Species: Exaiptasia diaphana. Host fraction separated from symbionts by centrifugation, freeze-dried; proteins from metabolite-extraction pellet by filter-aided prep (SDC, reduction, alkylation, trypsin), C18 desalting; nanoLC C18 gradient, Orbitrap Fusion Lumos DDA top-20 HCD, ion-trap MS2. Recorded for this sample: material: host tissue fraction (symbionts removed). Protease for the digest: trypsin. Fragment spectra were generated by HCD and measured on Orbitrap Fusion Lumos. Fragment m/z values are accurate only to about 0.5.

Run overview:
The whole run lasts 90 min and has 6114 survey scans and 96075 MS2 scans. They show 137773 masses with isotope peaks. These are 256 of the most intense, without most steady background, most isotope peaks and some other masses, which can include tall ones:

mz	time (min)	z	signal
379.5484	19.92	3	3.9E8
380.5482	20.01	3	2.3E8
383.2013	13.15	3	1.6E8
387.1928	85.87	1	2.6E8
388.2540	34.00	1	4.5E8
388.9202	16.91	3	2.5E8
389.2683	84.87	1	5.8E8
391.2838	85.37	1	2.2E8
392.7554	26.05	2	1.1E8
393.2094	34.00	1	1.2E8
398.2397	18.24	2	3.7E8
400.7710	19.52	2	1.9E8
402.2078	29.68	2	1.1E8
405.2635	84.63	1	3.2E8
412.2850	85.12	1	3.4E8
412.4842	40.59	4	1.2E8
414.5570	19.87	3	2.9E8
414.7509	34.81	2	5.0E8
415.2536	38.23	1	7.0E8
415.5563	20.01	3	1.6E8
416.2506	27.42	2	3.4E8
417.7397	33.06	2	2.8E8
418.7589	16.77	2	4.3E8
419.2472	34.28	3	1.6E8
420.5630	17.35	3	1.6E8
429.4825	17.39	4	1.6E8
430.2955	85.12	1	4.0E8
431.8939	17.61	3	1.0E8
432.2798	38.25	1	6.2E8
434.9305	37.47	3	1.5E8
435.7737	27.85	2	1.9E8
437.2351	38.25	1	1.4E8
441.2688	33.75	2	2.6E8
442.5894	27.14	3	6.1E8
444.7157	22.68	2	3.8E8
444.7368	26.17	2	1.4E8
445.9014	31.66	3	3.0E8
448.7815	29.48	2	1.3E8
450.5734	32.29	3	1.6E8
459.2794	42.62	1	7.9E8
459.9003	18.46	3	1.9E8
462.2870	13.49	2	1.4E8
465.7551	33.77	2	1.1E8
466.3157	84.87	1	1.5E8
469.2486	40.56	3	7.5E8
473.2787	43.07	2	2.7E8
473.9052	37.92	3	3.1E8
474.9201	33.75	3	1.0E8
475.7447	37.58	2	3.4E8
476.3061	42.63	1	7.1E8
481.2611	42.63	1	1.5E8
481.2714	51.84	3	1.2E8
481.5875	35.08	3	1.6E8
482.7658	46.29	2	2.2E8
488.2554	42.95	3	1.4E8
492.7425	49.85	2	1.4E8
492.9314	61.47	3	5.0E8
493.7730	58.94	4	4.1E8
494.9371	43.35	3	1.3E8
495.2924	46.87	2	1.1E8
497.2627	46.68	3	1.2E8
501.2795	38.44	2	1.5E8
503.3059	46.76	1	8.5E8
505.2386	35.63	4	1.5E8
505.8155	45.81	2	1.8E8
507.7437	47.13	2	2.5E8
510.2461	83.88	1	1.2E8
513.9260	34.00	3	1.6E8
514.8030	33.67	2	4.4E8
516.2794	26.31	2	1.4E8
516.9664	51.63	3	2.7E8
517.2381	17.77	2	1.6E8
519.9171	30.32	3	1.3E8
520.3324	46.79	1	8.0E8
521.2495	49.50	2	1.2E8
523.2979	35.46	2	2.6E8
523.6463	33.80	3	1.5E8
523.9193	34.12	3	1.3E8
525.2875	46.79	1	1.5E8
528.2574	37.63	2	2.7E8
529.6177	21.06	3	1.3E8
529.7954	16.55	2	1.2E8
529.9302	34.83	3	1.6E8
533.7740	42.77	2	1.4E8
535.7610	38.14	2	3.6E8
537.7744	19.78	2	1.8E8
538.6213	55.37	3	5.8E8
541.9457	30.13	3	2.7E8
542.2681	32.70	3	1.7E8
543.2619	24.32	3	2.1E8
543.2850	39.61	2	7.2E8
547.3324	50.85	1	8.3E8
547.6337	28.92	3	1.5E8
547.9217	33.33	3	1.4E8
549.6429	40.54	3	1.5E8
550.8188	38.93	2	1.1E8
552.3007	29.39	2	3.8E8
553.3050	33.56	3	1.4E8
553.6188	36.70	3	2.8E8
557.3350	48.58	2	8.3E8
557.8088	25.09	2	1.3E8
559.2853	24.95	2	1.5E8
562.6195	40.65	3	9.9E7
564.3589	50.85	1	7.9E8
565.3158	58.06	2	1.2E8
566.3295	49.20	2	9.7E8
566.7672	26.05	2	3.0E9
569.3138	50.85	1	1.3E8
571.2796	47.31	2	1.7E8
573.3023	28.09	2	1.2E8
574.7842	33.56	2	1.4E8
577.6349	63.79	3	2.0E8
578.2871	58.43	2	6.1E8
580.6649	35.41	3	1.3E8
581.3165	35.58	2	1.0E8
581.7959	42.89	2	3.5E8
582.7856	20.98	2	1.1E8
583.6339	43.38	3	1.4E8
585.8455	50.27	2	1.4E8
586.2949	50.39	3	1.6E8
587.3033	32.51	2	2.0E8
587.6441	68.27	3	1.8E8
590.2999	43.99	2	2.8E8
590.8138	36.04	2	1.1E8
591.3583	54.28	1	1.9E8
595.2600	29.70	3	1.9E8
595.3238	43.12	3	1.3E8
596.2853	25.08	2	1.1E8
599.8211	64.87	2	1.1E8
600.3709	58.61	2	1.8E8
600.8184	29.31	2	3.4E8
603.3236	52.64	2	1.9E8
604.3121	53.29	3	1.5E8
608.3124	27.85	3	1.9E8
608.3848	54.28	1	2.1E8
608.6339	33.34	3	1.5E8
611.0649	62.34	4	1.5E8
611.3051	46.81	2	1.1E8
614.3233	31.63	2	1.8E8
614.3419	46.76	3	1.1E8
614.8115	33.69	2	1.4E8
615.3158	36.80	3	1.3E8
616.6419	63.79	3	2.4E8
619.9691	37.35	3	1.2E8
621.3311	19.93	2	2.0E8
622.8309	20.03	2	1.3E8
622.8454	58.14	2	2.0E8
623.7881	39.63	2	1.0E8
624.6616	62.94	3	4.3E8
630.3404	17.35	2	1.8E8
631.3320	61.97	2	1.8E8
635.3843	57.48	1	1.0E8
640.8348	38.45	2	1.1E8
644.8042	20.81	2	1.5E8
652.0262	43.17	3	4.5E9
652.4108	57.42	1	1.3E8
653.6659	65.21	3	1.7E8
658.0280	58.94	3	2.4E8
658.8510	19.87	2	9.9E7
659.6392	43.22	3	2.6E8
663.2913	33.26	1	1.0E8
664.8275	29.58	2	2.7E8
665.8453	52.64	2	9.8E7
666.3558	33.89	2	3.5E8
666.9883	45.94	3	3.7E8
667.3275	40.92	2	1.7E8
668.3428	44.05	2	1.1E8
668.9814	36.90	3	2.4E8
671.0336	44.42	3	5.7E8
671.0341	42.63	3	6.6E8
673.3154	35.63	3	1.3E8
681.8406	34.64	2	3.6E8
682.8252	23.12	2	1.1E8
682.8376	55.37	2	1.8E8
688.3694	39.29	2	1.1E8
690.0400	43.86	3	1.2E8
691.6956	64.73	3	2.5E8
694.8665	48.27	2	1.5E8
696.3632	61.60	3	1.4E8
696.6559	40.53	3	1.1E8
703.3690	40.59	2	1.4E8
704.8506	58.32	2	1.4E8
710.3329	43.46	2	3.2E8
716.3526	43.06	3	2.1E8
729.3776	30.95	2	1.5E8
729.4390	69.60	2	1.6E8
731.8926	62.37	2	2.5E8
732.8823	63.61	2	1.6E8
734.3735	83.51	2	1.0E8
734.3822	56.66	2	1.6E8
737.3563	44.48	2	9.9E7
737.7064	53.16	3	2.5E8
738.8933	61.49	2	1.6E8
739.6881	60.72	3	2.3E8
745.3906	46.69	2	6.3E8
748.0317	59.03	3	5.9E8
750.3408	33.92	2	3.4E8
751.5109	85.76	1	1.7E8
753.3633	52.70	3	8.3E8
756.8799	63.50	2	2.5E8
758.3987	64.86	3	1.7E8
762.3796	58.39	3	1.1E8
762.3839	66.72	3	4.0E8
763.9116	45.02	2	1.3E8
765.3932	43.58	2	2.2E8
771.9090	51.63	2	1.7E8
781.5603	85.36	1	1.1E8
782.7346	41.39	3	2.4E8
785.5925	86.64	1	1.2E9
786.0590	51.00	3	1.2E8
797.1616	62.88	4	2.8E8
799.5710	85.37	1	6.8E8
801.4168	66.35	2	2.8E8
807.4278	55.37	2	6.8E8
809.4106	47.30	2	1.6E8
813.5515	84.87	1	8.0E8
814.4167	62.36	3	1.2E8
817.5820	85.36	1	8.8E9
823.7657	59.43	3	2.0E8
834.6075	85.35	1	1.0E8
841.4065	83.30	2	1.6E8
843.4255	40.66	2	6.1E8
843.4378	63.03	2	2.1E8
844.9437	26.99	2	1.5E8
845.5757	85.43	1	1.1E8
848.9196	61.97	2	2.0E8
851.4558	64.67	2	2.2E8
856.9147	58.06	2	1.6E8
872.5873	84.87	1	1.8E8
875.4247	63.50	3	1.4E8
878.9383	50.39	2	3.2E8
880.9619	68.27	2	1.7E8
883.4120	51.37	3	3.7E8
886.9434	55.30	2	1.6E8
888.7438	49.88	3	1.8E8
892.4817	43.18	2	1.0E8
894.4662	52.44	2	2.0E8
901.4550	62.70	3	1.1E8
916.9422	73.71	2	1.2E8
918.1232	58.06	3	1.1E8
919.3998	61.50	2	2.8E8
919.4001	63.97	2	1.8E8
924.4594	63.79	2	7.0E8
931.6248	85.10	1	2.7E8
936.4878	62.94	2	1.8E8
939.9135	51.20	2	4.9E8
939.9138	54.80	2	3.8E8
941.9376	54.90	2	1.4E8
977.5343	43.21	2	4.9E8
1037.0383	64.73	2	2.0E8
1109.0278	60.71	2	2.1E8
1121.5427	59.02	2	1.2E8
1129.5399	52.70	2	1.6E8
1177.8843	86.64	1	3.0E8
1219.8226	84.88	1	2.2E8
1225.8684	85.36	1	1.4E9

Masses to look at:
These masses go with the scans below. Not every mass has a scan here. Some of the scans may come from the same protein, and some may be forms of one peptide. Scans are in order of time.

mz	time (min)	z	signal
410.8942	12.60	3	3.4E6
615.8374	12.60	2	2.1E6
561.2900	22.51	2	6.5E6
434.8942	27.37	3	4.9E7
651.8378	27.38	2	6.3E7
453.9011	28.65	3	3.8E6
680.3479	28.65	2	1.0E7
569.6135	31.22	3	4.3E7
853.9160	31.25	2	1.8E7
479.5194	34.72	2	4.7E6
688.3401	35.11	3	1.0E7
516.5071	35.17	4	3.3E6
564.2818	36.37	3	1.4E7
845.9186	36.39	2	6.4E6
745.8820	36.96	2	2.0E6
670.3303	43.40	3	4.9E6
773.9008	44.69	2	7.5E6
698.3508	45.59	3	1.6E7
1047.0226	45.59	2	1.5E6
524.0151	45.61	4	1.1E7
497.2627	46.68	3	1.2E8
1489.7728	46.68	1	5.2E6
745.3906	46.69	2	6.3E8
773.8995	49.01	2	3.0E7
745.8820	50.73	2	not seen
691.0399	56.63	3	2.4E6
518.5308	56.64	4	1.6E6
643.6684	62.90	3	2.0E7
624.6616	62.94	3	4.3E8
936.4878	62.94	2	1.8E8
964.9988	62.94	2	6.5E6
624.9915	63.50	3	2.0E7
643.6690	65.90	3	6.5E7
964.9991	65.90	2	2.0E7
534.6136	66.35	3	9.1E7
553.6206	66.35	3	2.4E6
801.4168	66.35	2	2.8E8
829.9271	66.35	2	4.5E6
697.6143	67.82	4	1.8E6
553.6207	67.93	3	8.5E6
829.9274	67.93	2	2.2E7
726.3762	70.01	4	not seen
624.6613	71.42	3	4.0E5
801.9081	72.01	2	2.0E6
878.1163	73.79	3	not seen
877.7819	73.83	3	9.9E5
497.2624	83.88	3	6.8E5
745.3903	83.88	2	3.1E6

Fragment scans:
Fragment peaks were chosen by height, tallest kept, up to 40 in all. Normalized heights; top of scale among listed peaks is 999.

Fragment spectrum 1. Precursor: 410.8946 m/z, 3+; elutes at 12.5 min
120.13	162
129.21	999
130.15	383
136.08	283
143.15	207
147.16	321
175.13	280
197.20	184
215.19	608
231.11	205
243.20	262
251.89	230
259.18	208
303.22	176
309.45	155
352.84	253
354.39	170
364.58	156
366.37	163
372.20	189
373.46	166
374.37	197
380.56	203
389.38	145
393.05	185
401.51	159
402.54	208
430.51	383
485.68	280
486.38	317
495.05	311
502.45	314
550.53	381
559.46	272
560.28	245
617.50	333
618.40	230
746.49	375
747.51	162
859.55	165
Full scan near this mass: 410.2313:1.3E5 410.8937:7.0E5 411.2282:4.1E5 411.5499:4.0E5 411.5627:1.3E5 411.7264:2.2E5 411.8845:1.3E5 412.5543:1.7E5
Identified fragments: 129.21 y1-18 | 215.19 a2 | 430.51 y7^2 | 550.53 y9-18^2 | 746.49 y6 | 617.50 y5 | 147.16 y1 | 502.45 y4 | 495.05 y8^2 | 559.46 y9^2 | 243.20 b2 | 251.89 y4^2 | 372.20 b3 | 303.22 y2 | 859.55 y7 | 747.51 y6 M+1 | 309.45 y5^2
Sequence: LEELEDAKRK (99%)
Protein: Myosin heavy chain (A0A913XA98)

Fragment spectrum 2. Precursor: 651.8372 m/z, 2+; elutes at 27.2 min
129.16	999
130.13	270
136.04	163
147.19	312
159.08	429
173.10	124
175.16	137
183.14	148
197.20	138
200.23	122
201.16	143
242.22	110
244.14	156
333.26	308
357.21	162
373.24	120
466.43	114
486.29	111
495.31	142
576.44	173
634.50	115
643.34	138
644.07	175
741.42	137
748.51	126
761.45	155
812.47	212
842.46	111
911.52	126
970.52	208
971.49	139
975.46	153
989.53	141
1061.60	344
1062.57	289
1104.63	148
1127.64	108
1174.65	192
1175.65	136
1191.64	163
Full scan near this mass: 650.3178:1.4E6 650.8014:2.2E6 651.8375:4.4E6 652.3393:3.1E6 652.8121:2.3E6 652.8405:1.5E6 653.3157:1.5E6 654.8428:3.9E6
Identified fragments: 129.16 y1-18 | 159.08 immonium W | 1061.60 y8 | 147.19 y1 | 333.26 y2 | 1062.57 y8 M+1 | 970.52 b8 | 1174.65 y9 | 576.44 y4 | 357.21 b3 | 971.49 b8 M+1 | 1175.65 y9 M+1 | 242.22 b2
Sequence: KIDQEINEWK (99%)
Protein: Myosin heavy chain (A0A913XA98)

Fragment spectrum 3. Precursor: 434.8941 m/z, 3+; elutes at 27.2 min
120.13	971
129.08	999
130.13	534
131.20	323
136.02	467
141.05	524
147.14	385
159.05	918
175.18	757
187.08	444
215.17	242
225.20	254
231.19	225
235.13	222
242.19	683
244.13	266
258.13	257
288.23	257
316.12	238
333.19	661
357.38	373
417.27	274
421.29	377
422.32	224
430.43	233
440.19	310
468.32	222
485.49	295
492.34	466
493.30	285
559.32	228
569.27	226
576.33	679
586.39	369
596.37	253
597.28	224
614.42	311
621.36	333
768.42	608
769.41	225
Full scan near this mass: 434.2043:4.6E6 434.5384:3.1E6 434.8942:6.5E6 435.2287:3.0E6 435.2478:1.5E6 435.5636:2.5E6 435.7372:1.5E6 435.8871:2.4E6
The same neutral mass as scan 2, in a different charge state and at about the same time. The peaks in common include scan 2's b2, b3, y1, y2 and y4.
Identified fragments: 159.05 immonium W | 242.19 b2 | 576.33 y4 | 333.19 y2 | 147.14 y1 | 421.29 b7^2 | 357.38 b3 | 614.42 b5 | 225.20 b2-17 | 596.37 b5-18 | 316.12 y2-17 | 559.32 y4-17 | 468.32 b4-17
Sequence: KIDQEINEWK (99%)
Protein: Myosin heavy chain (A0A913XA98)

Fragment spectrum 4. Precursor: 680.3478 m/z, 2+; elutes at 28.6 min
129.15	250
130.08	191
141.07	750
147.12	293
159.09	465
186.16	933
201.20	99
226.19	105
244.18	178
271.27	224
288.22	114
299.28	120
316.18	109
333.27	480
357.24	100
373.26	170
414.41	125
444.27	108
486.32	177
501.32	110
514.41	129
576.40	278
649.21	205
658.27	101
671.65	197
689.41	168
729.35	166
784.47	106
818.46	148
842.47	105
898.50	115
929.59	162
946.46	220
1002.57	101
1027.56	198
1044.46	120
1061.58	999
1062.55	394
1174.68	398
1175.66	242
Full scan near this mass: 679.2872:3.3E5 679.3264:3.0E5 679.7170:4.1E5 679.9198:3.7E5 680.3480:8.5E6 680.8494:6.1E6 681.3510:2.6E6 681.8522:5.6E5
Relative to scan 3, the neutral mass is about 57.02 Da heavier. The peaks in common include scan 3's y1, y2 and y4. Moved by the same mass: scan 3's b2 to 299.28, b3 to 414.41.
Identified fragments: 1061.58 y8 | 186.16 b1 | 333.27 y2 | 159.09 immonium W | 1174.68 y9 | 1062.55 y8 M+1 | 147.12 y1 | 576.40 y4 | 129.15 y1-18 | 1175.66 y9 M+1 | 271.27 a2 | 946.46 y7 | 1027.56 b8 | 671.65 p-18^2 | 689.41 y5 | 818.46 y6 | 514.41 a4 or b8^2 | 414.41 b3 | 1044.46 y8-17 | 299.28 b2 | 898.50 b7 | 316.18 y2-17 | 444.27 y3-18 | 784.47 b6
Sequence: (cam)-KIDQEINEWK (85%)
Protein: Myosin heavy chain (A0A913XA98)

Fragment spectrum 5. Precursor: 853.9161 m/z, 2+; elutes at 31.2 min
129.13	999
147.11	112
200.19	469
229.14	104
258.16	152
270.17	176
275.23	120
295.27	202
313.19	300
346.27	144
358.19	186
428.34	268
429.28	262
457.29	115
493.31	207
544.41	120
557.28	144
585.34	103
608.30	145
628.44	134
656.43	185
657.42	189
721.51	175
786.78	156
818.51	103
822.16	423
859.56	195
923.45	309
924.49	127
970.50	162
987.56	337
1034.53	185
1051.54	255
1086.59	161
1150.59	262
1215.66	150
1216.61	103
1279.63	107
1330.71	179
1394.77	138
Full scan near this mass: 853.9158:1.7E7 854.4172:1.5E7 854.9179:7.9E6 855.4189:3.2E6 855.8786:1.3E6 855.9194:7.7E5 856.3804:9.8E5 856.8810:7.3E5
Identified fragments: 129.13 y1-18 | 200.19 b2 | 923.45 y8 | 313.19 b3 | 428.34 b4 | 1150.59 y10 | 1051.54 y9 | 493.31 y4 | 295.27 b3-18 | 1034.53 y9-17 | 656.43 b6 | 721.51 y6 | 258.16 y2-17 | 608.30 y5 | 557.28 b5 | 346.27 y3 | 1394.77 y12 | 628.44 a6 | 924.49 y8 M+1 | 275.23 y2 | 147.11 y1 | 1279.63 y11 | 818.51 y14^2 or y7-18
Sequence: AKLDEVQSDLDM(ox)AQK (99%)
Protein: Myosin heavy chain (A0A913XA98)

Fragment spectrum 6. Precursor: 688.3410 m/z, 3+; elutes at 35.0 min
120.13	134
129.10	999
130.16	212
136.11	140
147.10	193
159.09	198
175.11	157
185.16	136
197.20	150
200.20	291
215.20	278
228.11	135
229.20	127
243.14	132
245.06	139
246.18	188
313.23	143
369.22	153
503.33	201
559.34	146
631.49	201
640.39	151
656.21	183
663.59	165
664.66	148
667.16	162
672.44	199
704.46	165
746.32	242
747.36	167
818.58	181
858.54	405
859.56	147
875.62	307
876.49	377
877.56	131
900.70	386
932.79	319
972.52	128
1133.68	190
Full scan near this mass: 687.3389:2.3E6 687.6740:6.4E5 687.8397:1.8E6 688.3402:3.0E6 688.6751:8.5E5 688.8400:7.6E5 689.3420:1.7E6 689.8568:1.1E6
Against scan 5, this peptide measures about 356.18 Da heavier. The peaks in common include that scan's b2 and b3. Moved by the same mass: that scan's y1 to 503.33 (y4 here).
Identified fragments: 900.70 b16-18^2 | 932.79 y16^2 | 875.62 y15^2 | 200.20 b2 | 503.33 y4 | 631.49 y5 or y11-18^2 | 672.44 b12-18^2 | 246.18 y2 | 818.58 y14^2 | 704.46 y12^2 | 175.11 y1 | 640.39 y11^2 | 313.23 b3 | 228.11 y2-18
Sequence: AKLDEVQSDLDM(ox)AQKEAR (99%)
Protein: Myosin heavy chain (A0A913XA98)

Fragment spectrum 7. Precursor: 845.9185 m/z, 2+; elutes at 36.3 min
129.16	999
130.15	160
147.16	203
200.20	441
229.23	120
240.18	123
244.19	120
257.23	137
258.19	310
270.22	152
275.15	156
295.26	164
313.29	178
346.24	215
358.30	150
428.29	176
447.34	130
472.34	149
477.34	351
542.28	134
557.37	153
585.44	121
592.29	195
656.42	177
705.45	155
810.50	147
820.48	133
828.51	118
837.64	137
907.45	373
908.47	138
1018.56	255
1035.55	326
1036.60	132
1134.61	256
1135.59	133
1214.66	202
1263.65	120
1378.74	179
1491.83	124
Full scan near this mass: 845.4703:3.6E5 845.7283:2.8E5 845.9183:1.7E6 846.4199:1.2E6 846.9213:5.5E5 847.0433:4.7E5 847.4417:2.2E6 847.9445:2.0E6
Compared with scan 5, the neutral mass is about 16.00 Da lighter. Shared peaks include scan 5's b2, b3, b4, b5, b6, y1, y2 and y3. Shifted by that mass: that scan's y4 to 477.34, y5 to 592.29, y6 to 705.45, y8 to 907.45, y9 to 1035.55.
Identified fragments: 129.16 y1-18 | 200.20 b2 | 907.45 y8 | 477.34 y4 | 1035.55 y9 | 258.19 y2-17 | 1134.61 y10 | 1018.56 y9-17 | 346.24 y3 | 147.16 y1 | 1214.66 b11 | 592.29 y5 | 1378.74 y12 | 313.29 b3 | 656.42 b6 | 428.29 b4 | 295.26 b3-18 | 275.15 y2 | 705.45 y6 | 557.37 b5 | 810.50 y14^2 | 908.47 y8 M+1 | 257.23 y2-18 | 1135.59 y10 M+1 | 820.48 y7 | 1036.60 y9 M+1 | 1491.83 y13 | 1263.65 y11
Sequence: AKLDEVQSDLDMAQK (99%)
Protein: Myosin heavy chain (A0A913XA98)

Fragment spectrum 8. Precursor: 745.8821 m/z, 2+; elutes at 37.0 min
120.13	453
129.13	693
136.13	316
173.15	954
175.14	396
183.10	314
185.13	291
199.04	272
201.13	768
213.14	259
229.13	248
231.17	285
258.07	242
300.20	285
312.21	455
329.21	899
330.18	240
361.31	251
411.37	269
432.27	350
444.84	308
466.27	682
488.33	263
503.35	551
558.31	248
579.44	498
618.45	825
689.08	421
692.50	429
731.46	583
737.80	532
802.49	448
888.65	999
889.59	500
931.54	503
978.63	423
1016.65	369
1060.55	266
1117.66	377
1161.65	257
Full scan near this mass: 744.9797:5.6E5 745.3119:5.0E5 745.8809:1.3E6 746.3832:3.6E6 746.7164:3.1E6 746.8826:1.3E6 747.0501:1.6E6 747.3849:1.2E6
Identified fragments: 173.15 a2 | 618.45 y6 | 201.13 b2 | 129.13 y1-18 | 466.27 y9^2 | 731.46 y7 | 503.35 y5 | 931.54 y9 | 312.21 b3-18 | 802.49 y8 | 432.27 y4 | 183.10 b2-18 | 231.17 y2-17 | 1060.55 y10 | 1161.65 y11 | 361.31 y3 | 330.18 b3
Sequence: LSETEEALN(deam)AALTK (99%)
Protein: Myosin heavy chain (A0A913XA98)

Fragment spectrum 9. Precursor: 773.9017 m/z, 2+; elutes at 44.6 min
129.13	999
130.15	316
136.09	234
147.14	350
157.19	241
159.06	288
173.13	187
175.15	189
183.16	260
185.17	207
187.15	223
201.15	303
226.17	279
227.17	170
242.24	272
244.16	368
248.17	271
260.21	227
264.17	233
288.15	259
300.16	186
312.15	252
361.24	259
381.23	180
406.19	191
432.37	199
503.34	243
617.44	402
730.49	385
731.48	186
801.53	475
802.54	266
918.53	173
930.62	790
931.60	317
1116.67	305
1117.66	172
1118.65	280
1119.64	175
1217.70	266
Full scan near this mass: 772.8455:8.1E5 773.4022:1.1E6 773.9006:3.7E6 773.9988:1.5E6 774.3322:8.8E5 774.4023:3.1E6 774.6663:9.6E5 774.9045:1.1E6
Relative to scan 8, the neutral mass is about 56.04 Da heavier. Shared peaks include scan 8's b2, y3, y4 and y5. Moved by the same mass: that scan's y10 to 1116.67, y11 to 1217.70.
Identified fragments: 129.13 y1-18 | 930.62 y9 | 801.53 y8 | 617.44 y6 | 730.49 y7 | 147.14 y1 | 931.60 y9 M+1 | 1116.67 y10 | 201.15 b2 | 248.17 y2 | 1217.70 y11 | 802.54 y8 M+1 | 183.16 b2-18 | 361.24 y3 | 312.15 b3-18 | 503.34 y5 | 432.37 y4 | 173.13 a2 | 731.48 y7 M+1 | 1117.66 y10 M+1
Sequence: LSETE(cam)EALNAALTK (70%)
Protein: Myosin heavy chain (A0A913XA98), if the peptide is right

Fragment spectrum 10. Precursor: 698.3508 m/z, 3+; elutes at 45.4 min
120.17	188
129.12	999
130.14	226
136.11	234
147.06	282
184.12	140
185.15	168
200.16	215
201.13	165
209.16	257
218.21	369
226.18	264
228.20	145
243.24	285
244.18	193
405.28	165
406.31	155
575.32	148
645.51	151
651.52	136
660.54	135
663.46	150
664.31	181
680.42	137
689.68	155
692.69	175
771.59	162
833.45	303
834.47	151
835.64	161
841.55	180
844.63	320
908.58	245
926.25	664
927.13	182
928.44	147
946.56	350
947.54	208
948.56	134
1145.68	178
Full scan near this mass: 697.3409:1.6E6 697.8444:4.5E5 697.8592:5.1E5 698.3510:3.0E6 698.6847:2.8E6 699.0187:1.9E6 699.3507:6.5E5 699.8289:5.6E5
Identified fragments: 129.12 y1-18 | 926.25 y16^2 | 218.21 y2 | 946.56 y8 | 844.63 y15^2 | 833.45 y7 | 243.24 b2 | 147.06 y1 | 226.18 b2-17 | 136.11 immonium Y | 200.16 y2-18 | 947.54 y8 M+1 | 1145.68 y10 | 692.69 p-18^3 | 835.64 y15-18^2 | 834.47 y7 M+1 | 663.46 b5 | 575.32 y5 | 928.44 y8-18 | 651.52 y12^2 | 660.54 y17^3
Sequence: NKYEQEGVAKLEELEDAK (99%)
Protein: Myosin heavy chain (A0A913XA98)

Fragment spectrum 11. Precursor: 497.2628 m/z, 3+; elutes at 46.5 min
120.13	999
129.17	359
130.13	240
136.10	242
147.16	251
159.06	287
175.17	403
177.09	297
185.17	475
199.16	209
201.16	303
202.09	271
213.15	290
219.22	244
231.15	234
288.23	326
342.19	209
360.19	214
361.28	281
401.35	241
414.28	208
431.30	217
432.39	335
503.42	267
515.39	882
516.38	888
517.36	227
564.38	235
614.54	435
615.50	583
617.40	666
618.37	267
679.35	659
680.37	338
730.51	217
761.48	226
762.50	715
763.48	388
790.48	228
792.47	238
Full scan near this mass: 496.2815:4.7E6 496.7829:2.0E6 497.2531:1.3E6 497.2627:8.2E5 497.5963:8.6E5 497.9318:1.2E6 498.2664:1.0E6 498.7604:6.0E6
Compared with scan 8, the neutral mass is about 0.98 Da lighter. Shared peaks include that scan's b2, y3, y4 and y5.
Identified fragments: 617.40 y6 | 129.17 y1-18 | 432.39 y4 | 201.16 b2 | 361.28 y3 | 503.42 y5 | 618.37 y6 M+1 | 147.16 y1 | 401.35 y8^2 | 231.15 y2-17 | 431.30 b4 | 730.51 y7 | 414.28 y4-18
Sequence: LSETEEALNAALTK (99%)
Protein: Myosin heavy chain (A0A913XA98)

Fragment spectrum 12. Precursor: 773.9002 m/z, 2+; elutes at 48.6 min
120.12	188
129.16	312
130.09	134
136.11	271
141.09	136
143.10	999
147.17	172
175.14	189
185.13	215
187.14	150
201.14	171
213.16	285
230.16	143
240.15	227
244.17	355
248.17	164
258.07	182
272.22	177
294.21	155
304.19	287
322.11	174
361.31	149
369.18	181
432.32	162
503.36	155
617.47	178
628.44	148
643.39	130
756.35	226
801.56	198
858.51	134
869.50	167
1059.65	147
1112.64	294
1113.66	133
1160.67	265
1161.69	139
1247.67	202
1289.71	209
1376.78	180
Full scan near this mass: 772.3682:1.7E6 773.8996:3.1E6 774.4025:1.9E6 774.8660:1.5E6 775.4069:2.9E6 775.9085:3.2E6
Relative to scan 11, this peptide measures about 57.02 Da heavier. The peaks in common include scan 11's y1, y3, y4, y5 and y6. Shifted by that mass: that scan's b2 to 258.07.
Identified fragments: 143.10 a1 | 129.16 y1-18 | 1160.67 y11 | 240.15 b2-18 | 1289.71 y12 | 801.56 y8 | 258.07 b2 | 369.18 b3-18 | 1376.78 y13 | 617.47 y6 | 147.17 y1 | 248.17 y2 | 432.32 y4 | 503.36 y5 | 361.31 y3 | 1059.65 y10 | 230.16 a2 or y2-18 | 1161.69 y11 M+1
Sequence: (cam)-LSETEEALNAALTK (75%)
Protein: Myosin heavy chain (A0A913XA98), if the peptide is right

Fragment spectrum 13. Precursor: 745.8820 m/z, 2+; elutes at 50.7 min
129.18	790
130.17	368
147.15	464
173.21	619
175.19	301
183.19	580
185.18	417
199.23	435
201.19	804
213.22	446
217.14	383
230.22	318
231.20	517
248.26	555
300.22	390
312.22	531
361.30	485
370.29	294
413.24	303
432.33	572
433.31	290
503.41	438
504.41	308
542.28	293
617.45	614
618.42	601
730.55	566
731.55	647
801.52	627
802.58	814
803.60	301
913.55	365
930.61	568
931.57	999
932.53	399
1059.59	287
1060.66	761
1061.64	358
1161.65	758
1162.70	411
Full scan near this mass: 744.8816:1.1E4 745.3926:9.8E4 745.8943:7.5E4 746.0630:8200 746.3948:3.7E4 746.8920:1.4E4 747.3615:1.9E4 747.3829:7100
Same precursor as scan 8, but 14 min later. The peaks in common include that scan's y4, y5, y6, y7, y8, y9, y10 and y11.
Identified fragments: 931.57 y9 | 802.58 y8 | 201.19 b2 | 129.18 y1-18 | 1060.66 y10 | 1161.65 y11 | 731.55 y7 | 173.21 a2 | 618.42 y6 | 183.19 b2-18 | 432.33 y4 | 248.26 y2 | 312.22 b3-18 | 361.30 y3 | 147.15 y1 | 503.41 y5 | 1162.70 y11 M+1 | 932.53 y9 M+1 | 1061.64 y10 M+1 | 413.24 b4-18 | 803.60 y8 M+1 | 542.28 b5-18 | 1059.59 b10
Sequence: LSETEEALN(deam)AALTK (90%)
Protein: Myosin heavy chain (A0A913XA98)

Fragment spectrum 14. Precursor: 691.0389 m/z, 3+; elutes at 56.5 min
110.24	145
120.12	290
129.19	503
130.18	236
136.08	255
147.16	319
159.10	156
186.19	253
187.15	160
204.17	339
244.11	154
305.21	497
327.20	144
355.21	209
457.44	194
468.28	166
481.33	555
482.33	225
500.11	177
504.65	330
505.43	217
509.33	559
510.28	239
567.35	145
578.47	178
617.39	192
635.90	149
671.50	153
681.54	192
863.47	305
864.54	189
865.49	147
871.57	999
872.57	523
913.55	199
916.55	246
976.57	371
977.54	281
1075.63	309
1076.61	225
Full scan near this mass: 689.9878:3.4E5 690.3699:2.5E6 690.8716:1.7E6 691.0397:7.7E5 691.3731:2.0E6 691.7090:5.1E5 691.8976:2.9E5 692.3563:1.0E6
Identified fragments: 129.19 y1-18 | 504.65 y4 or b9-18^2 | 147.16 y1 | 916.55 y8 | 913.55 b8 | 457.44 b8^2 | 617.39 y5 | 578.47 b10^2 | 671.50 b12^2
Sequence: AKNRLNSELEDAIIDLEK (90%)
Protein: Myosin heavy chain (A0A913XA98)

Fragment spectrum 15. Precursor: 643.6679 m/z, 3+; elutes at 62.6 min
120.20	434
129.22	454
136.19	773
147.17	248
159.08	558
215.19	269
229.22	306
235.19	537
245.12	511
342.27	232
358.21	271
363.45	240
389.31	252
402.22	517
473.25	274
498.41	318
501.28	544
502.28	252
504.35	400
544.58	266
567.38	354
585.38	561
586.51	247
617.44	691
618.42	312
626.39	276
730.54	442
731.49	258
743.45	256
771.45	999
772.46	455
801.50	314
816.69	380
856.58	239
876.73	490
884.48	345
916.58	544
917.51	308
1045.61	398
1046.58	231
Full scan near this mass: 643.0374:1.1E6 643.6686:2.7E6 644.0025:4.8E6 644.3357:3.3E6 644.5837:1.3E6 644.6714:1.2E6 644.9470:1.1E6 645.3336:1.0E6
Compared with scan 14, this peptide measures about 142.11 Da lighter. Shared peaks include scan 14's y1, y5 and y8. Shifted by that mass: that scan's b8 to 771.45 (b6 here).
Identified fragments: 771.45 b6 | 136.19 b2^2 | 617.44 y5 | 585.38 b5 | 916.58 y8 | 772.46 b6 M+1 | 129.22 y1-18 | 730.54 y6 | 504.35 y4 | 1045.61 y9 | 567.38 b5-18 | 884.48 b7 | 498.41 b4 | 801.50 y7 | 618.42 y5 M+1 | 917.51 y8 M+1 | 731.49 y6 M+1 | 743.45 a6 | 389.31 y3 | 147.17 y1 | 586.51 b5 M+1 | 856.58 a7 | 1046.58 y9 M+1
Sequence: NRLNSE(cam)LEDAIIDLEK (85%)
Protein: Myosin heavy chain (A0A913XA98)

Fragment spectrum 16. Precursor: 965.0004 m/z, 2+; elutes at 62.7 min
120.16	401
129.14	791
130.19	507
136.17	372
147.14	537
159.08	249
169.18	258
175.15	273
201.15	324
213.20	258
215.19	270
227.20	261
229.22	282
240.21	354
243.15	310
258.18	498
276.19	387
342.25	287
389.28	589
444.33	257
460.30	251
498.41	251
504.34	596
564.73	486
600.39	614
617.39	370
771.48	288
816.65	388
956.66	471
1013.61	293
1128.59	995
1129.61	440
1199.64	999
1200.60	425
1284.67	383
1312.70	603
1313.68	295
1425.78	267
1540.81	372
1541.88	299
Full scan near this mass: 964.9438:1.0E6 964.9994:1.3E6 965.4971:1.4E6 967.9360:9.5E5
Identified fragments: 1199.64 b10 | 1128.59 b9 | 129.14 y1-18 | 600.39 b10^2 or y5-17 | 1312.70 b11 | 504.34 y4 | 389.28 y3 | 147.14 y1 | 258.18 y2-18 | 564.73 b9^2 | 1129.61 b9 M+1 | 1200.60 b10 M+1 | 276.19 y2 | 1540.81 b13 | 617.39 y5 | 243.15 a2 | 1541.88 b13 M+1 | 1313.68 b11 M+1 | 1013.61 b8 | 771.48 b6 | 1425.78 b12 | 498.41 b4
Sequence: NRLNSE(cam)LEDAIIDLEK (35%); else (cam)-NRLNSELEDAIIDLEK (15%)
Protein: Myosin heavy chain (A0A913XA98), if the peptide is right

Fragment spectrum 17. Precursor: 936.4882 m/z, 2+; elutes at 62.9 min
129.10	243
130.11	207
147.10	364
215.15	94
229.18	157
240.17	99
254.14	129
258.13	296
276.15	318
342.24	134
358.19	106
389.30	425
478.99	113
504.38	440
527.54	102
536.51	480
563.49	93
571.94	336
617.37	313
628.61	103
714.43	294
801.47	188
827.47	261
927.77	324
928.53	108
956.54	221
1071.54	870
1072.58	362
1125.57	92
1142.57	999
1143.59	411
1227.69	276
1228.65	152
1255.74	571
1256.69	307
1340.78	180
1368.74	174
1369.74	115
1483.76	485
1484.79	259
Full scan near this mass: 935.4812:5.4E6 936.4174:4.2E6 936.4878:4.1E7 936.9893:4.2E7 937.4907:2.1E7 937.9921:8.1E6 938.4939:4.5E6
Against scan 15, this peptide measures about 57.02 Da lighter. The peaks in common include that scan's y1, y3, y4, y5 and y7. Shifted by that mass: scan 15's b6 to 714.43, b7 to 827.47.
Identified fragments: 1142.57 b10 | 1071.54 b9 | 1255.74 b11 | 1483.76 b13 | 536.51 b9^2 | 504.38 y4 | 389.30 y3 | 1143.59 b10 M+1 | 147.10 y1 | 1072.58 b9 M+1 | 571.94 b10^2 | 927.77 p-18^2 | 276.15 y2 | 617.37 y5 | 1256.69 b11 M+1 | 258.13 y2-18 | 714.43 b6 | 1227.69 a11 | 827.47 b7 | 1484.79 b13 M+1 | 129.10 y1-18 | 956.54 b8 | 801.47 y7 | 1340.78 a12 | 1368.74 b12 | 254.14 b2-17 | 1369.74 b12 M+1 | 478.99 b8^2 | 628.61 b11^2 | 1125.57 b10-17
Sequence: NRLNSELEDAIIDLEK (99%)
Protein: Myosin heavy chain (A0A913XA98)

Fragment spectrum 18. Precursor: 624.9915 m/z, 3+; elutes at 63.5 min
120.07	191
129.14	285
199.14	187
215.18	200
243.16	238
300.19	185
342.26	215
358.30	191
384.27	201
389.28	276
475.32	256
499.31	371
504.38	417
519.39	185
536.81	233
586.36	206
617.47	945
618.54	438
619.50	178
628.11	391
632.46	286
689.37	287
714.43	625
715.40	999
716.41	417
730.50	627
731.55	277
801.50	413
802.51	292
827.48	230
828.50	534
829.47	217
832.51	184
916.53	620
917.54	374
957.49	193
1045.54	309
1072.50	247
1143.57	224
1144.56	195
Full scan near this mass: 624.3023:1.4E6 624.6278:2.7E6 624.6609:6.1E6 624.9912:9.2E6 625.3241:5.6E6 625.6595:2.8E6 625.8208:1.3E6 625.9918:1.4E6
Against scan 17, the neutral mass is about 0.99 Da heavier. Recurring here: scan 17's b9^2, y3, y4, y5 and y7.
Identified fragments: 715.40 b6 | 617.47 y5 | 730.50 y6 | 916.53 y8 | 828.50 b7 | 618.54 y5 M+1 | 504.38 y4 | 716.41 b6 M+1 | 801.50 y7 | 917.54 y8 M+1 | 499.31 b4 | 1045.54 y9 | 129.14 y1-18 | 731.55 y6 M+1 | 389.28 y3 | 1072.50 b9 | 243.16 a2 | 536.81 b9^2 | 1143.57 b10 | 829.47 b7 M+1 | 586.36 b5 | 384.27 b3 | 1144.56 b10 M+1 | 957.49 b8 | 358.30 b6^2
Sequence: NRLN(deam)SELEDAIIDLEK (90%); else N(deam)RLNSELEDAIIDLEK (10%)
Protein: Myosin heavy chain (A0A913XA98)

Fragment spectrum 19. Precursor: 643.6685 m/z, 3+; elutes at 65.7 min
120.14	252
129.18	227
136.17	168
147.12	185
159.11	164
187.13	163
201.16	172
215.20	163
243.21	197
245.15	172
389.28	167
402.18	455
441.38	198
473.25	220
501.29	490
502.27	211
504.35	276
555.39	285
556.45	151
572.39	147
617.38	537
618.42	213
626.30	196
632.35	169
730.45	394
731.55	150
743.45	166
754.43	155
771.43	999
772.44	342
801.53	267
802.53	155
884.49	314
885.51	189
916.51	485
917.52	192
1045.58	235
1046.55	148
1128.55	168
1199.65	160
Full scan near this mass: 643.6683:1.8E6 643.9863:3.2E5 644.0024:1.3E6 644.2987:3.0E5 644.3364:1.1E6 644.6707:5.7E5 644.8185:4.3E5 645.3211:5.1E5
Same precursor as scan 15, but 3 min later. A modification may sit on another residue here, which would move the fragments between the two sites. Shared peaks include that scan's y1, y3, y4, y5, y6, y7, y8 and y9.
Identified fragments: 771.43 b6 | 617.38 y5 | 916.51 y8 | 730.45 y6 | 772.44 b6 M+1 | 884.49 b7 | 555.39 b4 | 504.35 y4 | 801.53 y7 | 1045.58 y9 | 129.18 y1-18 | 618.42 y5 M+1 | 441.38 b3 | 917.52 y8 M+1 | 885.51 b7 M+1 | 147.12 y1 | 1128.55 b9 | 389.28 y3 | 743.45 a6 | 1199.65 b10 | 802.53 y7 M+1 | 754.43 b6-17 | 731.55 y6 M+1 | 1046.55 y9 M+1
Sequence: (cam)-NRLNSELEDAIIDLEK (55%)
Protein: Myosin heavy chain (A0A913XA98), if the peptide is right

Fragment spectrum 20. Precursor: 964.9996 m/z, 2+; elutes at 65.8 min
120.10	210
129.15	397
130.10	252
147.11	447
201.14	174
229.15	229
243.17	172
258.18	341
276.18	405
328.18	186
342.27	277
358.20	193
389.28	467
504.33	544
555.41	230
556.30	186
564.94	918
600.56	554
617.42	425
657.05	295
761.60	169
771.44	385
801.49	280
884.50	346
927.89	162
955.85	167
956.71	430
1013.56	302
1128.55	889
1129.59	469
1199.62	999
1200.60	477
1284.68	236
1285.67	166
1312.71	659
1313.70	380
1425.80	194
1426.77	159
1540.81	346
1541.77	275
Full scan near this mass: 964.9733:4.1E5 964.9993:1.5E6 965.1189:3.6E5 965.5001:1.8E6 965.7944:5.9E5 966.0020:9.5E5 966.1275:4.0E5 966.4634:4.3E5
The same neutral mass as scan 15, in a different charge state, but 3 min later. A modification may sit on another residue here, which would move the fragments between the two sites. Recurring here: that scan's b6, b7, y1, y3, y4, y5 and y7.
Identified fragments: 1199.62 b10 | 564.94 b9^2 | 1128.55 b9 | 1312.71 b11 | 600.56 b10^2 | 504.33 y4 | 1200.60 b10 M+1 | 1129.59 b9 M+1 | 389.28 y3 | 147.11 y1 | 617.42 y5 | 276.18 y2 | 129.15 y1-18 | 771.44 b6 | 1313.70 b11 M+1 | 1540.81 b13 | 884.50 b7 | 258.18 y2-18 | 1013.56 b8 | 657.05 b11^2 | 801.49 y7 | 1541.77 b13 M+1 | 1284.68 a11 | 555.41 b4 | 1425.80 b12 | 328.18 b2 | 955.85 p-18^2 | 1426.77 b12 M+1
Sequence: (cam)-NRLNSELEDAIIDLEK (65%)
Protein: Myosin heavy chain (A0A913XA98), if the peptide is right

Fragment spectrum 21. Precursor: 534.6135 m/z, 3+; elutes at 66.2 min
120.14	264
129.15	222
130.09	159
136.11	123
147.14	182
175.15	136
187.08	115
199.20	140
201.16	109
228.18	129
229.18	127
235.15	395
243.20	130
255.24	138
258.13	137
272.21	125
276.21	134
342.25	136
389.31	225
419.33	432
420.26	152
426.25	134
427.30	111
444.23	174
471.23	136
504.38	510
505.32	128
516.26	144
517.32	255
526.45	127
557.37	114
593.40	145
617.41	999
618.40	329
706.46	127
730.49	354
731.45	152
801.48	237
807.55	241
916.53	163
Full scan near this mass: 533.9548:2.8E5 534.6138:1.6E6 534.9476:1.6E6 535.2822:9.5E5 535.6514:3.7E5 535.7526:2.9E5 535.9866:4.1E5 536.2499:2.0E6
Against scan 17, this peptide measures about 270.14 Da lighter. Shared peaks include scan 17's y1, y2, y3, y4 and y5. Shifted by that mass: scan 17's b6 to 444.23 (b4 here), b7 to 557.37 (b5 here).
Identified fragments: 617.41 y5 | 504.38 y4 | 730.49 y6 | 618.40 y5 M+1 | 801.48 y7 or b7 | 389.31 y3 | 129.15 y1-18 | 147.14 y1 | 444.23 b4 | 916.53 y8 | 731.45 y6 M+1 | 276.21 y2 | 426.25 b4-18 | 228.18 b2 | 505.32 y4 M+1 | 557.37 b5
Sequence: LNSELEDAIIDLEK (99%)
Protein: Myosin heavy chain (A0A913XA98)

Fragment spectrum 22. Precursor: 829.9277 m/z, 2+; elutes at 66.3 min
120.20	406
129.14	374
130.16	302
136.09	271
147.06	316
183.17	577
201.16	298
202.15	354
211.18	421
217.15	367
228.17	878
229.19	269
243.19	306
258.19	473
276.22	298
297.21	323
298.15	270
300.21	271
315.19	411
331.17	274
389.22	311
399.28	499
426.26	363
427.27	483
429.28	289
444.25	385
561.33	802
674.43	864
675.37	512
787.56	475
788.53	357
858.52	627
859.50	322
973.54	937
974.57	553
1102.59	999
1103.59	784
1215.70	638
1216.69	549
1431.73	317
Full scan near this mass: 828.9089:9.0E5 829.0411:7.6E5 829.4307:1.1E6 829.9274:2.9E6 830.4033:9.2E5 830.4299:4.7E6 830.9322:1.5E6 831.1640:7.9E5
Against scan 21, this peptide measures about 57.02 Da heavier. The peaks in common include scan 21's b2, b4, y1, y2 and y3. Shifted by that mass: scan 21's y4 to 561.33, y5 to 674.43, y6 to 787.56, y8 to 973.54.
Identified fragments: 1102.59 y9 | 973.54 y8 | 228.17 b2 | 674.43 y5 | 561.33 y4 | 1103.59 y9 M+1 | 1215.70 y10 | 858.52 y7 | 974.57 y8 M+1 | 1216.69 y10 M+1 | 427.27 b4-17 | 787.56 y6 | 211.18 b2-17 | 315.19 b3 | 444.25 b4 | 129.14 y1-18 | 426.26 b4-18 | 297.21 b3-18 | 859.50 y7 M+1 | 1431.73 y12 | 147.06 y1 | 389.22 y3 | 276.22 y2
Sequence: LNSELEDAIID(cam)LEK (90%)
Protein: Myosin heavy chain (A0A913XA98)

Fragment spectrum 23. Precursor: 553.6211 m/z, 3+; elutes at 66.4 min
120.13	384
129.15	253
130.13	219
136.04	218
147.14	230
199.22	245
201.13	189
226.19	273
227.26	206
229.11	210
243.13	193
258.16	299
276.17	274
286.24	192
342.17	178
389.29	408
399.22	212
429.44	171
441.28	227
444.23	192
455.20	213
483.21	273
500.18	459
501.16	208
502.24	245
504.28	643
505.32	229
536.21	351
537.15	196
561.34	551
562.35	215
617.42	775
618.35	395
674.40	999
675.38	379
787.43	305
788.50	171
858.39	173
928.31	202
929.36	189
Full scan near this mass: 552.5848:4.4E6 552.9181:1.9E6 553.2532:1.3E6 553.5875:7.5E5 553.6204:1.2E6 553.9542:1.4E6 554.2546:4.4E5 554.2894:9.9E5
The same neutral mass as scan 22, at another charge and at about the same time. A modification may sit on another residue here, which would move the fragments between the two sites. The peaks in common include that scan's y1, y2 and y3.
Identified fragments: 617.42 y5 | 504.28 y4 | 389.29 y3 | 618.35 y5 M+1 | 258.16 y2-18 | 276.17 y2 | 483.21 b4-18 | 129.15 y1-18 | 147.14 y1 | 505.32 y4 M+1 | 858.39 b7
Sequence: (cam)-LNSELEDAIIDLEK (70%)
Protein: Myosin heavy chain (A0A913XA98), if the peptide is right

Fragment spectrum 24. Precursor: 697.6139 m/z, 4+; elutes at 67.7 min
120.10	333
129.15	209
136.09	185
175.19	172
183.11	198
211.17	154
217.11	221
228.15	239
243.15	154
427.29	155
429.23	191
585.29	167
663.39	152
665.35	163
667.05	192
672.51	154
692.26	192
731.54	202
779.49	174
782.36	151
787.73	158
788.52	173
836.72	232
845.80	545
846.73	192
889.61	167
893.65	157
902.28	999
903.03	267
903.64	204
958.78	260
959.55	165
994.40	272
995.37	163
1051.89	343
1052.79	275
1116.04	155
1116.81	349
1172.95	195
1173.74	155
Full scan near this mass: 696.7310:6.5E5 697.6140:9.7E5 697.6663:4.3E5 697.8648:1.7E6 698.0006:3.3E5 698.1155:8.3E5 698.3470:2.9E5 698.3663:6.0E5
Identified fragments: 902.28 y16^2 | 845.80 y15^2 | 1051.89 y19^2 | 994.40 y18^2 | 958.78 y17^2 | 228.15 b2 | 731.54 y13^2 | 1172.95 y21^2 | 667.05 y12^2 | 175.19 y1 | 787.73 y14^2 | 1116.04 y20^2 | 211.17 b2-17 | 782.36 y21^3
Sequence: LNSELEDAIIDLEKATTNNSALEKR (99%)
Protein: Myosin heavy chain (A0A913XA98)

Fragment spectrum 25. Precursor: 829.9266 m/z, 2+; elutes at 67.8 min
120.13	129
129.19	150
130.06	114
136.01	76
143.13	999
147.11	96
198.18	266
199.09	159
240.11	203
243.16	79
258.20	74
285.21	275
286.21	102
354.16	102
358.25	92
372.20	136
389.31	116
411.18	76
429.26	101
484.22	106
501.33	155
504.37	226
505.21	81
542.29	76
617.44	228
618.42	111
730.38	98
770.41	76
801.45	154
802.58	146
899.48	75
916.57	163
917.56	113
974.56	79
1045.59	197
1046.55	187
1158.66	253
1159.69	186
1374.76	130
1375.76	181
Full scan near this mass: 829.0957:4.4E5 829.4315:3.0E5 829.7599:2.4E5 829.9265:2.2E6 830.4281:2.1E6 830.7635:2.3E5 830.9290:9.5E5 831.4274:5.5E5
Against scan 21, this peptide measures about 57.02 Da heavier. Shared peaks include scan 21's y1, y3, y4, y5, y6 and y8. Shifted by that mass: that scan's b2 to 285.21, b4 to 501.33.
Identified fragments: 143.13 a1 | 285.21 b2 | 1158.66 y10 | 617.44 y5 | 504.37 y4 | 1045.59 y9 | 1159.69 y10 M+1 | 916.57 y8 | 501.33 b4 | 801.45 y7 | 129.19 y1-18 | 372.20 b3 | 1374.76 y12 | 389.31 y3 | 917.56 y8 M+1 | 618.42 y5 M+1 | 484.22 b4-17 | 354.16 b3-18 | 730.38 y6 | 147.11 y1 | 505.21 y4 M+1 | 899.48 y8-17 | 258.20 y2-18
Sequence: (cam)-LNSELEDAIIDLEK (70%)
Protein: Myosin heavy chain (A0A913XA98), if the peptide is right

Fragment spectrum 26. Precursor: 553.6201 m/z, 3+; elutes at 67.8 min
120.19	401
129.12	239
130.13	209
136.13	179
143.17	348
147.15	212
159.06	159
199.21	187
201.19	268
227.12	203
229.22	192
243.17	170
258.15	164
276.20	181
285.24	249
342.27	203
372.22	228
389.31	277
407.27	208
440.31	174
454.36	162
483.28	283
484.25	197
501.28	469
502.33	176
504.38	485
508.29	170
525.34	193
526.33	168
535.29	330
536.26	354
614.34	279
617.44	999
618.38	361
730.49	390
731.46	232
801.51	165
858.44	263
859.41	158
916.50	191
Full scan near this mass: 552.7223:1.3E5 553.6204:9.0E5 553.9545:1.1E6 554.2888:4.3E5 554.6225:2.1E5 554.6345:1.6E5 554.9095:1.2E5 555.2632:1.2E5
The same neutral mass as scan 22, in a different charge state. A modification may sit on another residue here, which would move the fragments between the two sites. The peaks in common include that scan's y1, y2 and y3.
Identified fragments: 617.44 y5 | 504.38 y4 | 501.28 b4 | 730.49 y6 | 618.38 y5 M+1 | 143.17 a1 | 483.28 b4-18 | 614.34 b5 | 389.31 y3 | 858.44 b7 | 285.24 b2 | 129.12 y1-18 | 731.46 y6 M+1 | 372.22 b3 | 147.15 y1 | 916.50 y8 | 276.20 y2 | 502.33 b4 M+1 | 801.51 y7 | 258.15 y2-18 | 859.41 b7 M+1
Sequence: (cam)-LNSELEDAIIDLEK (75%)
Protein: Myosin heavy chain (A0A913XA98), if the peptide is right

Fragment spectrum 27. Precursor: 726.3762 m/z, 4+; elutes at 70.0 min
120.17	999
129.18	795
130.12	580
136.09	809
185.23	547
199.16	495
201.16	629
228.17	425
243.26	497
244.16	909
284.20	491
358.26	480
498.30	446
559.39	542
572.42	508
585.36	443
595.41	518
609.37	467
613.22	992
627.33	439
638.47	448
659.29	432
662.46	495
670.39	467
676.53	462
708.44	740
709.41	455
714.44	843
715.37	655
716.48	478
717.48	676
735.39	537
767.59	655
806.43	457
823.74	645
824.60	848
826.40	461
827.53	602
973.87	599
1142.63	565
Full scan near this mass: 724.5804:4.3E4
Identified fragments: 714.44 b6 | 136.09 b2^2 | 129.18 y1-18 | 767.59 y14^2 | 827.53 b7 | 973.87 y18^2 | 1142.63 b10 | 243.26 a2 | 498.30 b4 | 585.36 b5
Sequence: NRLNSELEDAIIDLEKATTNNSALEK selected as M+1 (90%)
Protein: Myosin heavy chain (A0A913XA98)

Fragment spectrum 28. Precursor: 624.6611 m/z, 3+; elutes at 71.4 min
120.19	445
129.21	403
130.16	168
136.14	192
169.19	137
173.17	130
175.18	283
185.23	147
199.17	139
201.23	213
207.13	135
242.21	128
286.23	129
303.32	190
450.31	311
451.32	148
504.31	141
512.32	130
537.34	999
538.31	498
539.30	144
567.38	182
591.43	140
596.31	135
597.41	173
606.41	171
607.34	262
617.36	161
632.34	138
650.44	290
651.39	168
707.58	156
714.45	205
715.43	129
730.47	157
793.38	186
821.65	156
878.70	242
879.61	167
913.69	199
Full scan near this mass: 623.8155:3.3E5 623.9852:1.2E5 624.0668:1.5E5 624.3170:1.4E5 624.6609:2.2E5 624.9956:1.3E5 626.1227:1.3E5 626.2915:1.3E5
Same neutral mass as scan 17, at another charge, but 9 min later. Shared peaks include scan 17's b6, y4 and y5.
Identified fragments: 129.21 y1-18 | 714.45 b6 | 136.14 b2^2 | 567.38 b5-18 | 617.36 y5 | 730.47 y6 | 504.31 y4
Sequence: NRLNSELEDAIIDLEK (90%)
Protein: Myosin heavy chain (A0A913XA98)

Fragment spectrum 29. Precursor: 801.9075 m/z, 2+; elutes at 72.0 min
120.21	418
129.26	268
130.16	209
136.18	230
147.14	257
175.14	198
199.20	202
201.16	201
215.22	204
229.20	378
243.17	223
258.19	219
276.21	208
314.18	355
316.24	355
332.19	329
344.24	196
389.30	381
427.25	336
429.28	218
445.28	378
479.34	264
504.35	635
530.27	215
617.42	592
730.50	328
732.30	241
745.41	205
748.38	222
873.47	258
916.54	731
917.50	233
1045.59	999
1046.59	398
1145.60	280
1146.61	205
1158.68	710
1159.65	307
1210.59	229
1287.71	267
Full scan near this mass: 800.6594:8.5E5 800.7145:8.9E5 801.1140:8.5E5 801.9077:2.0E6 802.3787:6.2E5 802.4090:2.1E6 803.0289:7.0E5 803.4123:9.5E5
Against scan 21, this peptide measures about 0.98 Da heavier. Shared peaks include that scan's y1, y2, y3, y4, y5, y6 and y8.
Identified fragments: 1045.59 y9 | 916.54 y8 | 1158.68 y10 | 504.35 y4 | 617.42 y5 | 1046.59 y9 M+1 | 389.30 y3 | 229.20 b2 | 445.28 b4 | 316.24 b3 | 427.25 b4-18 | 730.50 y6 | 1159.65 y10 M+1 | 129.26 y1-18 | 1287.71 y11 | 873.47 b8 | 147.14 y1 | 917.50 y8 M+1 | 258.19 y2-18 | 530.27 a5 | 276.21 y2 | 745.41 y13^2 | 201.16 a2
Sequence: LN(deam)SELEDAIIDLEK (99%)
Protein: Myosin heavy chain (A0A913XA98)

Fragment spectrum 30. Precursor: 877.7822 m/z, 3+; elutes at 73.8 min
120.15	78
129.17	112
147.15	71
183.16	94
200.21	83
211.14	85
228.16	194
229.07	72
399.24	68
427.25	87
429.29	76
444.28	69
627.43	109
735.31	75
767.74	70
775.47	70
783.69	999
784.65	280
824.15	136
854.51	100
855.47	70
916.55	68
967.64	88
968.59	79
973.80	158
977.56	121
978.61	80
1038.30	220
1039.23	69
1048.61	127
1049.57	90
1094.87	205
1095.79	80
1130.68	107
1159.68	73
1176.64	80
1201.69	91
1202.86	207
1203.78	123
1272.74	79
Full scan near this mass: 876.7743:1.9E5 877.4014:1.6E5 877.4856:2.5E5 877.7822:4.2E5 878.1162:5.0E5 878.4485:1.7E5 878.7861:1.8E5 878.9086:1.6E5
Against scan 24, this peptide measures about 156.10 Da lighter. The peaks in common include scan 24's b2. Moved by the same mass, divided by the ion's charge: that scan's y16^2 to 824.15 (y15^2 here), y19^2 to 973.80 (y18^2 here), y20^2 to 1038.30 (y19^2 here), y21^2 to 1094.87 (y20^2 here).
Identified fragments: 783.69 b14-18^2 | 1038.30 y19^2 | 1202.86 y22^2 | 1094.87 y20^2 | 228.16 b2 | 973.80 y18^2 | 824.15 y15^2 | 1048.61 y10 | 977.56 y9 | 129.17 y1-18 | 854.51 b8-18 | 1049.57 y10 M+1 | 967.64 b9-18 | 427.25 b4-17 | 211.14 b2-17 | 200.21 a2 | 1176.64 y11 | 978.61 y9 M+1 | 147.15 y1 | 775.47 y7 | 444.28 b4
Sequence: LNSELEDAIIDLEKATTNNSALEK (90%)
Protein: Myosin heavy chain (A0A913XA98)

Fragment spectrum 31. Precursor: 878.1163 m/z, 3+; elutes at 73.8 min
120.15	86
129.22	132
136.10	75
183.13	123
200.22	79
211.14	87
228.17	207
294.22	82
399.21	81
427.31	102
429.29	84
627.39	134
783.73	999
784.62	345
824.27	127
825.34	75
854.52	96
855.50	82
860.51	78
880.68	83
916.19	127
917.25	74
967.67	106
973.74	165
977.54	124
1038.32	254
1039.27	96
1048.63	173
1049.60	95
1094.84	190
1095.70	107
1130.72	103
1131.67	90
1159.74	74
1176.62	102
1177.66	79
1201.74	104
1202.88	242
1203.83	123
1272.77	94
Identified fragments: 783.73 b14-18^2 | 1038.32 y19^2 | 1202.88 y22^2 | 228.17 b2 | 1094.84 y20^2 | 1048.63 y10 | 973.74 y18^2 | 129.22 y1-18 | 824.27 y15^2 | 916.19 y17^2 | 977.54 y9 | 1176.62 y11 | 427.31 b4-17 | 854.52 b8-18 | 1049.60 y10 M+1 | 211.14 b2-17 | 880.68 y16^2 | 1177.66 y11 M+1 | 200.22 a2
Sequence: LNSELEDAIIDLEKATTNNSALEK selected as M+1 (90%)
Protein: Myosin heavy chain (A0A913XA98)

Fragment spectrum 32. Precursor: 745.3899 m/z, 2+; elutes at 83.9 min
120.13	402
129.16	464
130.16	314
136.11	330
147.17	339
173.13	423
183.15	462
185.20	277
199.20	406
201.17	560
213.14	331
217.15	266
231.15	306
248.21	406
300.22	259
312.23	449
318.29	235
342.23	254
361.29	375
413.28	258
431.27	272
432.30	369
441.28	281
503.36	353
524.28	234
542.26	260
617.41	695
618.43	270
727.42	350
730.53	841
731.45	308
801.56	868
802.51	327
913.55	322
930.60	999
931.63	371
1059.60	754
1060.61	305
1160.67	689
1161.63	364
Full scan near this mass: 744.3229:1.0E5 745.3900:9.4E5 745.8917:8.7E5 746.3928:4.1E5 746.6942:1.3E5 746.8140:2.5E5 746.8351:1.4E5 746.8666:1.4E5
Same neutral mass as scan 11, at another charge, but 37 min later. The peaks in common include that scan's b2, b4, y1, y3, y4, y5, y6 and y7.
Identified fragments: 930.60 y9 | 801.56 y8 | 730.53 y7 | 1059.60 y10 | 617.41 y6 | 1160.67 y11 | 201.17 b2 | 129.16 y1-18 | 183.15 b2-18 | 312.23 b3-18 | 173.13 a2 | 248.21 y2 | 361.29 y3 | 931.63 y9 M+1 | 432.30 y4 | 1161.63 y11 M+1 | 503.36 y5 | 147.17 y1 | 802.51 y8 M+1 | 731.45 y7 M+1 | 1060.61 y10 M+1 | 431.27 b4 | 618.43 y6 M+1 | 542.26 b5-18 | 413.28 b4-18
Sequence: LSETEEALNAALTK (99%)
Protein: Myosin heavy chain (A0A913XA98)

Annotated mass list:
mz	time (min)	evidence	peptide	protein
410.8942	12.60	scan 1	LEELEDAKRK	Myosin heavy chain (A0A913XA98)
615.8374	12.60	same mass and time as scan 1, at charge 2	LEELEDAKRK	Myosin heavy chain (A0A913XA98)
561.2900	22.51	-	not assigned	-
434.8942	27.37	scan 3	KIDQEINEWK	Myosin heavy chain (A0A913XA98)
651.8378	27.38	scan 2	KIDQEINEWK	Myosin heavy chain (A0A913XA98)
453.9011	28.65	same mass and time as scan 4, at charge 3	(cam)-KIDQEINEWK	Myosin heavy chain (A0A913XA98)
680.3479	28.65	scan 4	(cam)-KIDQEINEWK	Myosin heavy chain (A0A913XA98)
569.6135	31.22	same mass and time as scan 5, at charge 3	AKLDEVQSDLDM(ox)AQK	Myosin heavy chain (A0A913XA98)
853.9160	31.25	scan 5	AKLDEVQSDLDM(ox)AQK	Myosin heavy chain (A0A913XA98)
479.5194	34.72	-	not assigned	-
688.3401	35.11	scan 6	AKLDEVQSDLDM(ox)AQKEAR	Myosin heavy chain (A0A913XA98)
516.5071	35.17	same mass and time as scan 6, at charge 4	AKLDEVQSDLDM(ox)AQKEAR	Myosin heavy chain (A0A913XA98)
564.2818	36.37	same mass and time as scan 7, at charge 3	AKLDEVQSDLDMAQK	Myosin heavy chain (A0A913XA98)
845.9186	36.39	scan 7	AKLDEVQSDLDMAQK	Myosin heavy chain (A0A913XA98)
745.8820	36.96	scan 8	LSETEEALN(deam)AALTK	Myosin heavy chain (A0A913XA98)
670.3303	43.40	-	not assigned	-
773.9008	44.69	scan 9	LSETE(cam)EALNAALTK (uncertain)	Myosin heavy chain (A0A913XA98), if the peptide is right
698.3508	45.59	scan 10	NKYEQEGVAKLEELEDAK	Myosin heavy chain (A0A913XA98)
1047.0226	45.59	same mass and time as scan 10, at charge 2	NKYEQEGVAKLEELEDAK	Myosin heavy chain (A0A913XA98)
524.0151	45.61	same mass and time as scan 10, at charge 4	NKYEQEGVAKLEELEDAK	Myosin heavy chain (A0A913XA98)
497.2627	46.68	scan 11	LSETEEALNAALTK	Myosin heavy chain (A0A913XA98)
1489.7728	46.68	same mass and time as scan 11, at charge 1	LSETEEALNAALTK	Myosin heavy chain (A0A913XA98)
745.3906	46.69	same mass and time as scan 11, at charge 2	LSETEEALNAALTK	Myosin heavy chain (A0A913XA98)
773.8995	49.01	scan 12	(cam)-LSETEEALNAALTK (uncertain)	Myosin heavy chain (A0A913XA98), if the peptide is right
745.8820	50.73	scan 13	LSETEEALN(deam)AALTK	Myosin heavy chain (A0A913XA98)
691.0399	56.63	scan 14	AKNRLNSELEDAIIDLEK	Myosin heavy chain (A0A913XA98)
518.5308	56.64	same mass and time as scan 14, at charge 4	AKNRLNSELEDAIIDLEK	Myosin heavy chain (A0A913XA98)
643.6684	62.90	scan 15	NRLNSE(cam)LEDAIIDLEK	Myosin heavy chain (A0A913XA98)
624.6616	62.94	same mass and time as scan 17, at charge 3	NRLNSELEDAIIDLEK	Myosin heavy chain (A0A913XA98)
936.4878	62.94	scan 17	NRLNSELEDAIIDLEK	Myosin heavy chain (A0A913XA98)
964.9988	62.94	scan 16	NRLNSE(cam)LEDAIIDLEK (only a guess)	Myosin heavy chain (A0A913XA98), if the peptide is right
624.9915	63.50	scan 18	NRLN(deam)SELEDAIIDLEK (site uncertain)	Myosin heavy chain (A0A913XA98)
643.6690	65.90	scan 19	(cam)-NRLNSELEDAIIDLEK (uncertain)	Myosin heavy chain (A0A913XA98), if the peptide is right
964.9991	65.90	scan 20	(cam)-NRLNSELEDAIIDLEK (uncertain)	Myosin heavy chain (A0A913XA98), if the peptide is right
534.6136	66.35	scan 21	LNSELEDAIIDLEK	Myosin heavy chain (A0A913XA98)
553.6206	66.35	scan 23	(cam)-LNSELEDAIIDLEK (uncertain)	Myosin heavy chain (A0A913XA98), if the peptide is right
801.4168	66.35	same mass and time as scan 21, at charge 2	LNSELEDAIIDLEK	Myosin heavy chain (A0A913XA98)
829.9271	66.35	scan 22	LNSELEDAIID(cam)LEK	Myosin heavy chain (A0A913XA98)
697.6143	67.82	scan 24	LNSELEDAIIDLEKATTNNSALEKR	Myosin heavy chain (A0A913XA98)
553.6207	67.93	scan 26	(cam)-LNSELEDAIIDLEK (uncertain)	Myosin heavy chain (A0A913XA98), if the peptide is right
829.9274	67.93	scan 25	(cam)-LNSELEDAIIDLEK (uncertain)	Myosin heavy chain (A0A913XA98), if the peptide is right
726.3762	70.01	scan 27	NRLNSELEDAIIDLEKATTNNSALEK selected as M+1	Myosin heavy chain (A0A913XA98)
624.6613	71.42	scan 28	NRLNSELEDAIIDLEK	Myosin heavy chain (A0A913XA98)
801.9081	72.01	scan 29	LN(deam)SELEDAIIDLEK	Myosin heavy chain (A0A913XA98)
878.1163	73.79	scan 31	LNSELEDAIIDLEKATTNNSALEK selected as M+1	Myosin heavy chain (A0A913XA98)
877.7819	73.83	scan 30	LNSELEDAIIDLEKATTNNSALEK	Myosin heavy chain (A0A913XA98)
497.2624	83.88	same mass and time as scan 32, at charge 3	LSETEEALNAALTK	Myosin heavy chain (A0A913XA98)
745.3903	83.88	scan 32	LSETEEALNAALTK	Myosin heavy chain (A0A913XA98)

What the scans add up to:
- Scans 1, 2, 3, 4, 5, 6, 7, 8, 10, 11, 13, 14, 15, 17, 18, 21, 22, 24, 27, 28, 29, 30, 31 and 32: 12 peptides of Myosin heavy chain (A0A913XA98). These scans cover residues 1359-1378, 1383-1396, 1403-1431 and 1434-1461 of its 1944 residues. Scans 9, 12, 16, 19, 20, 23, 25 and 26 may belong here too.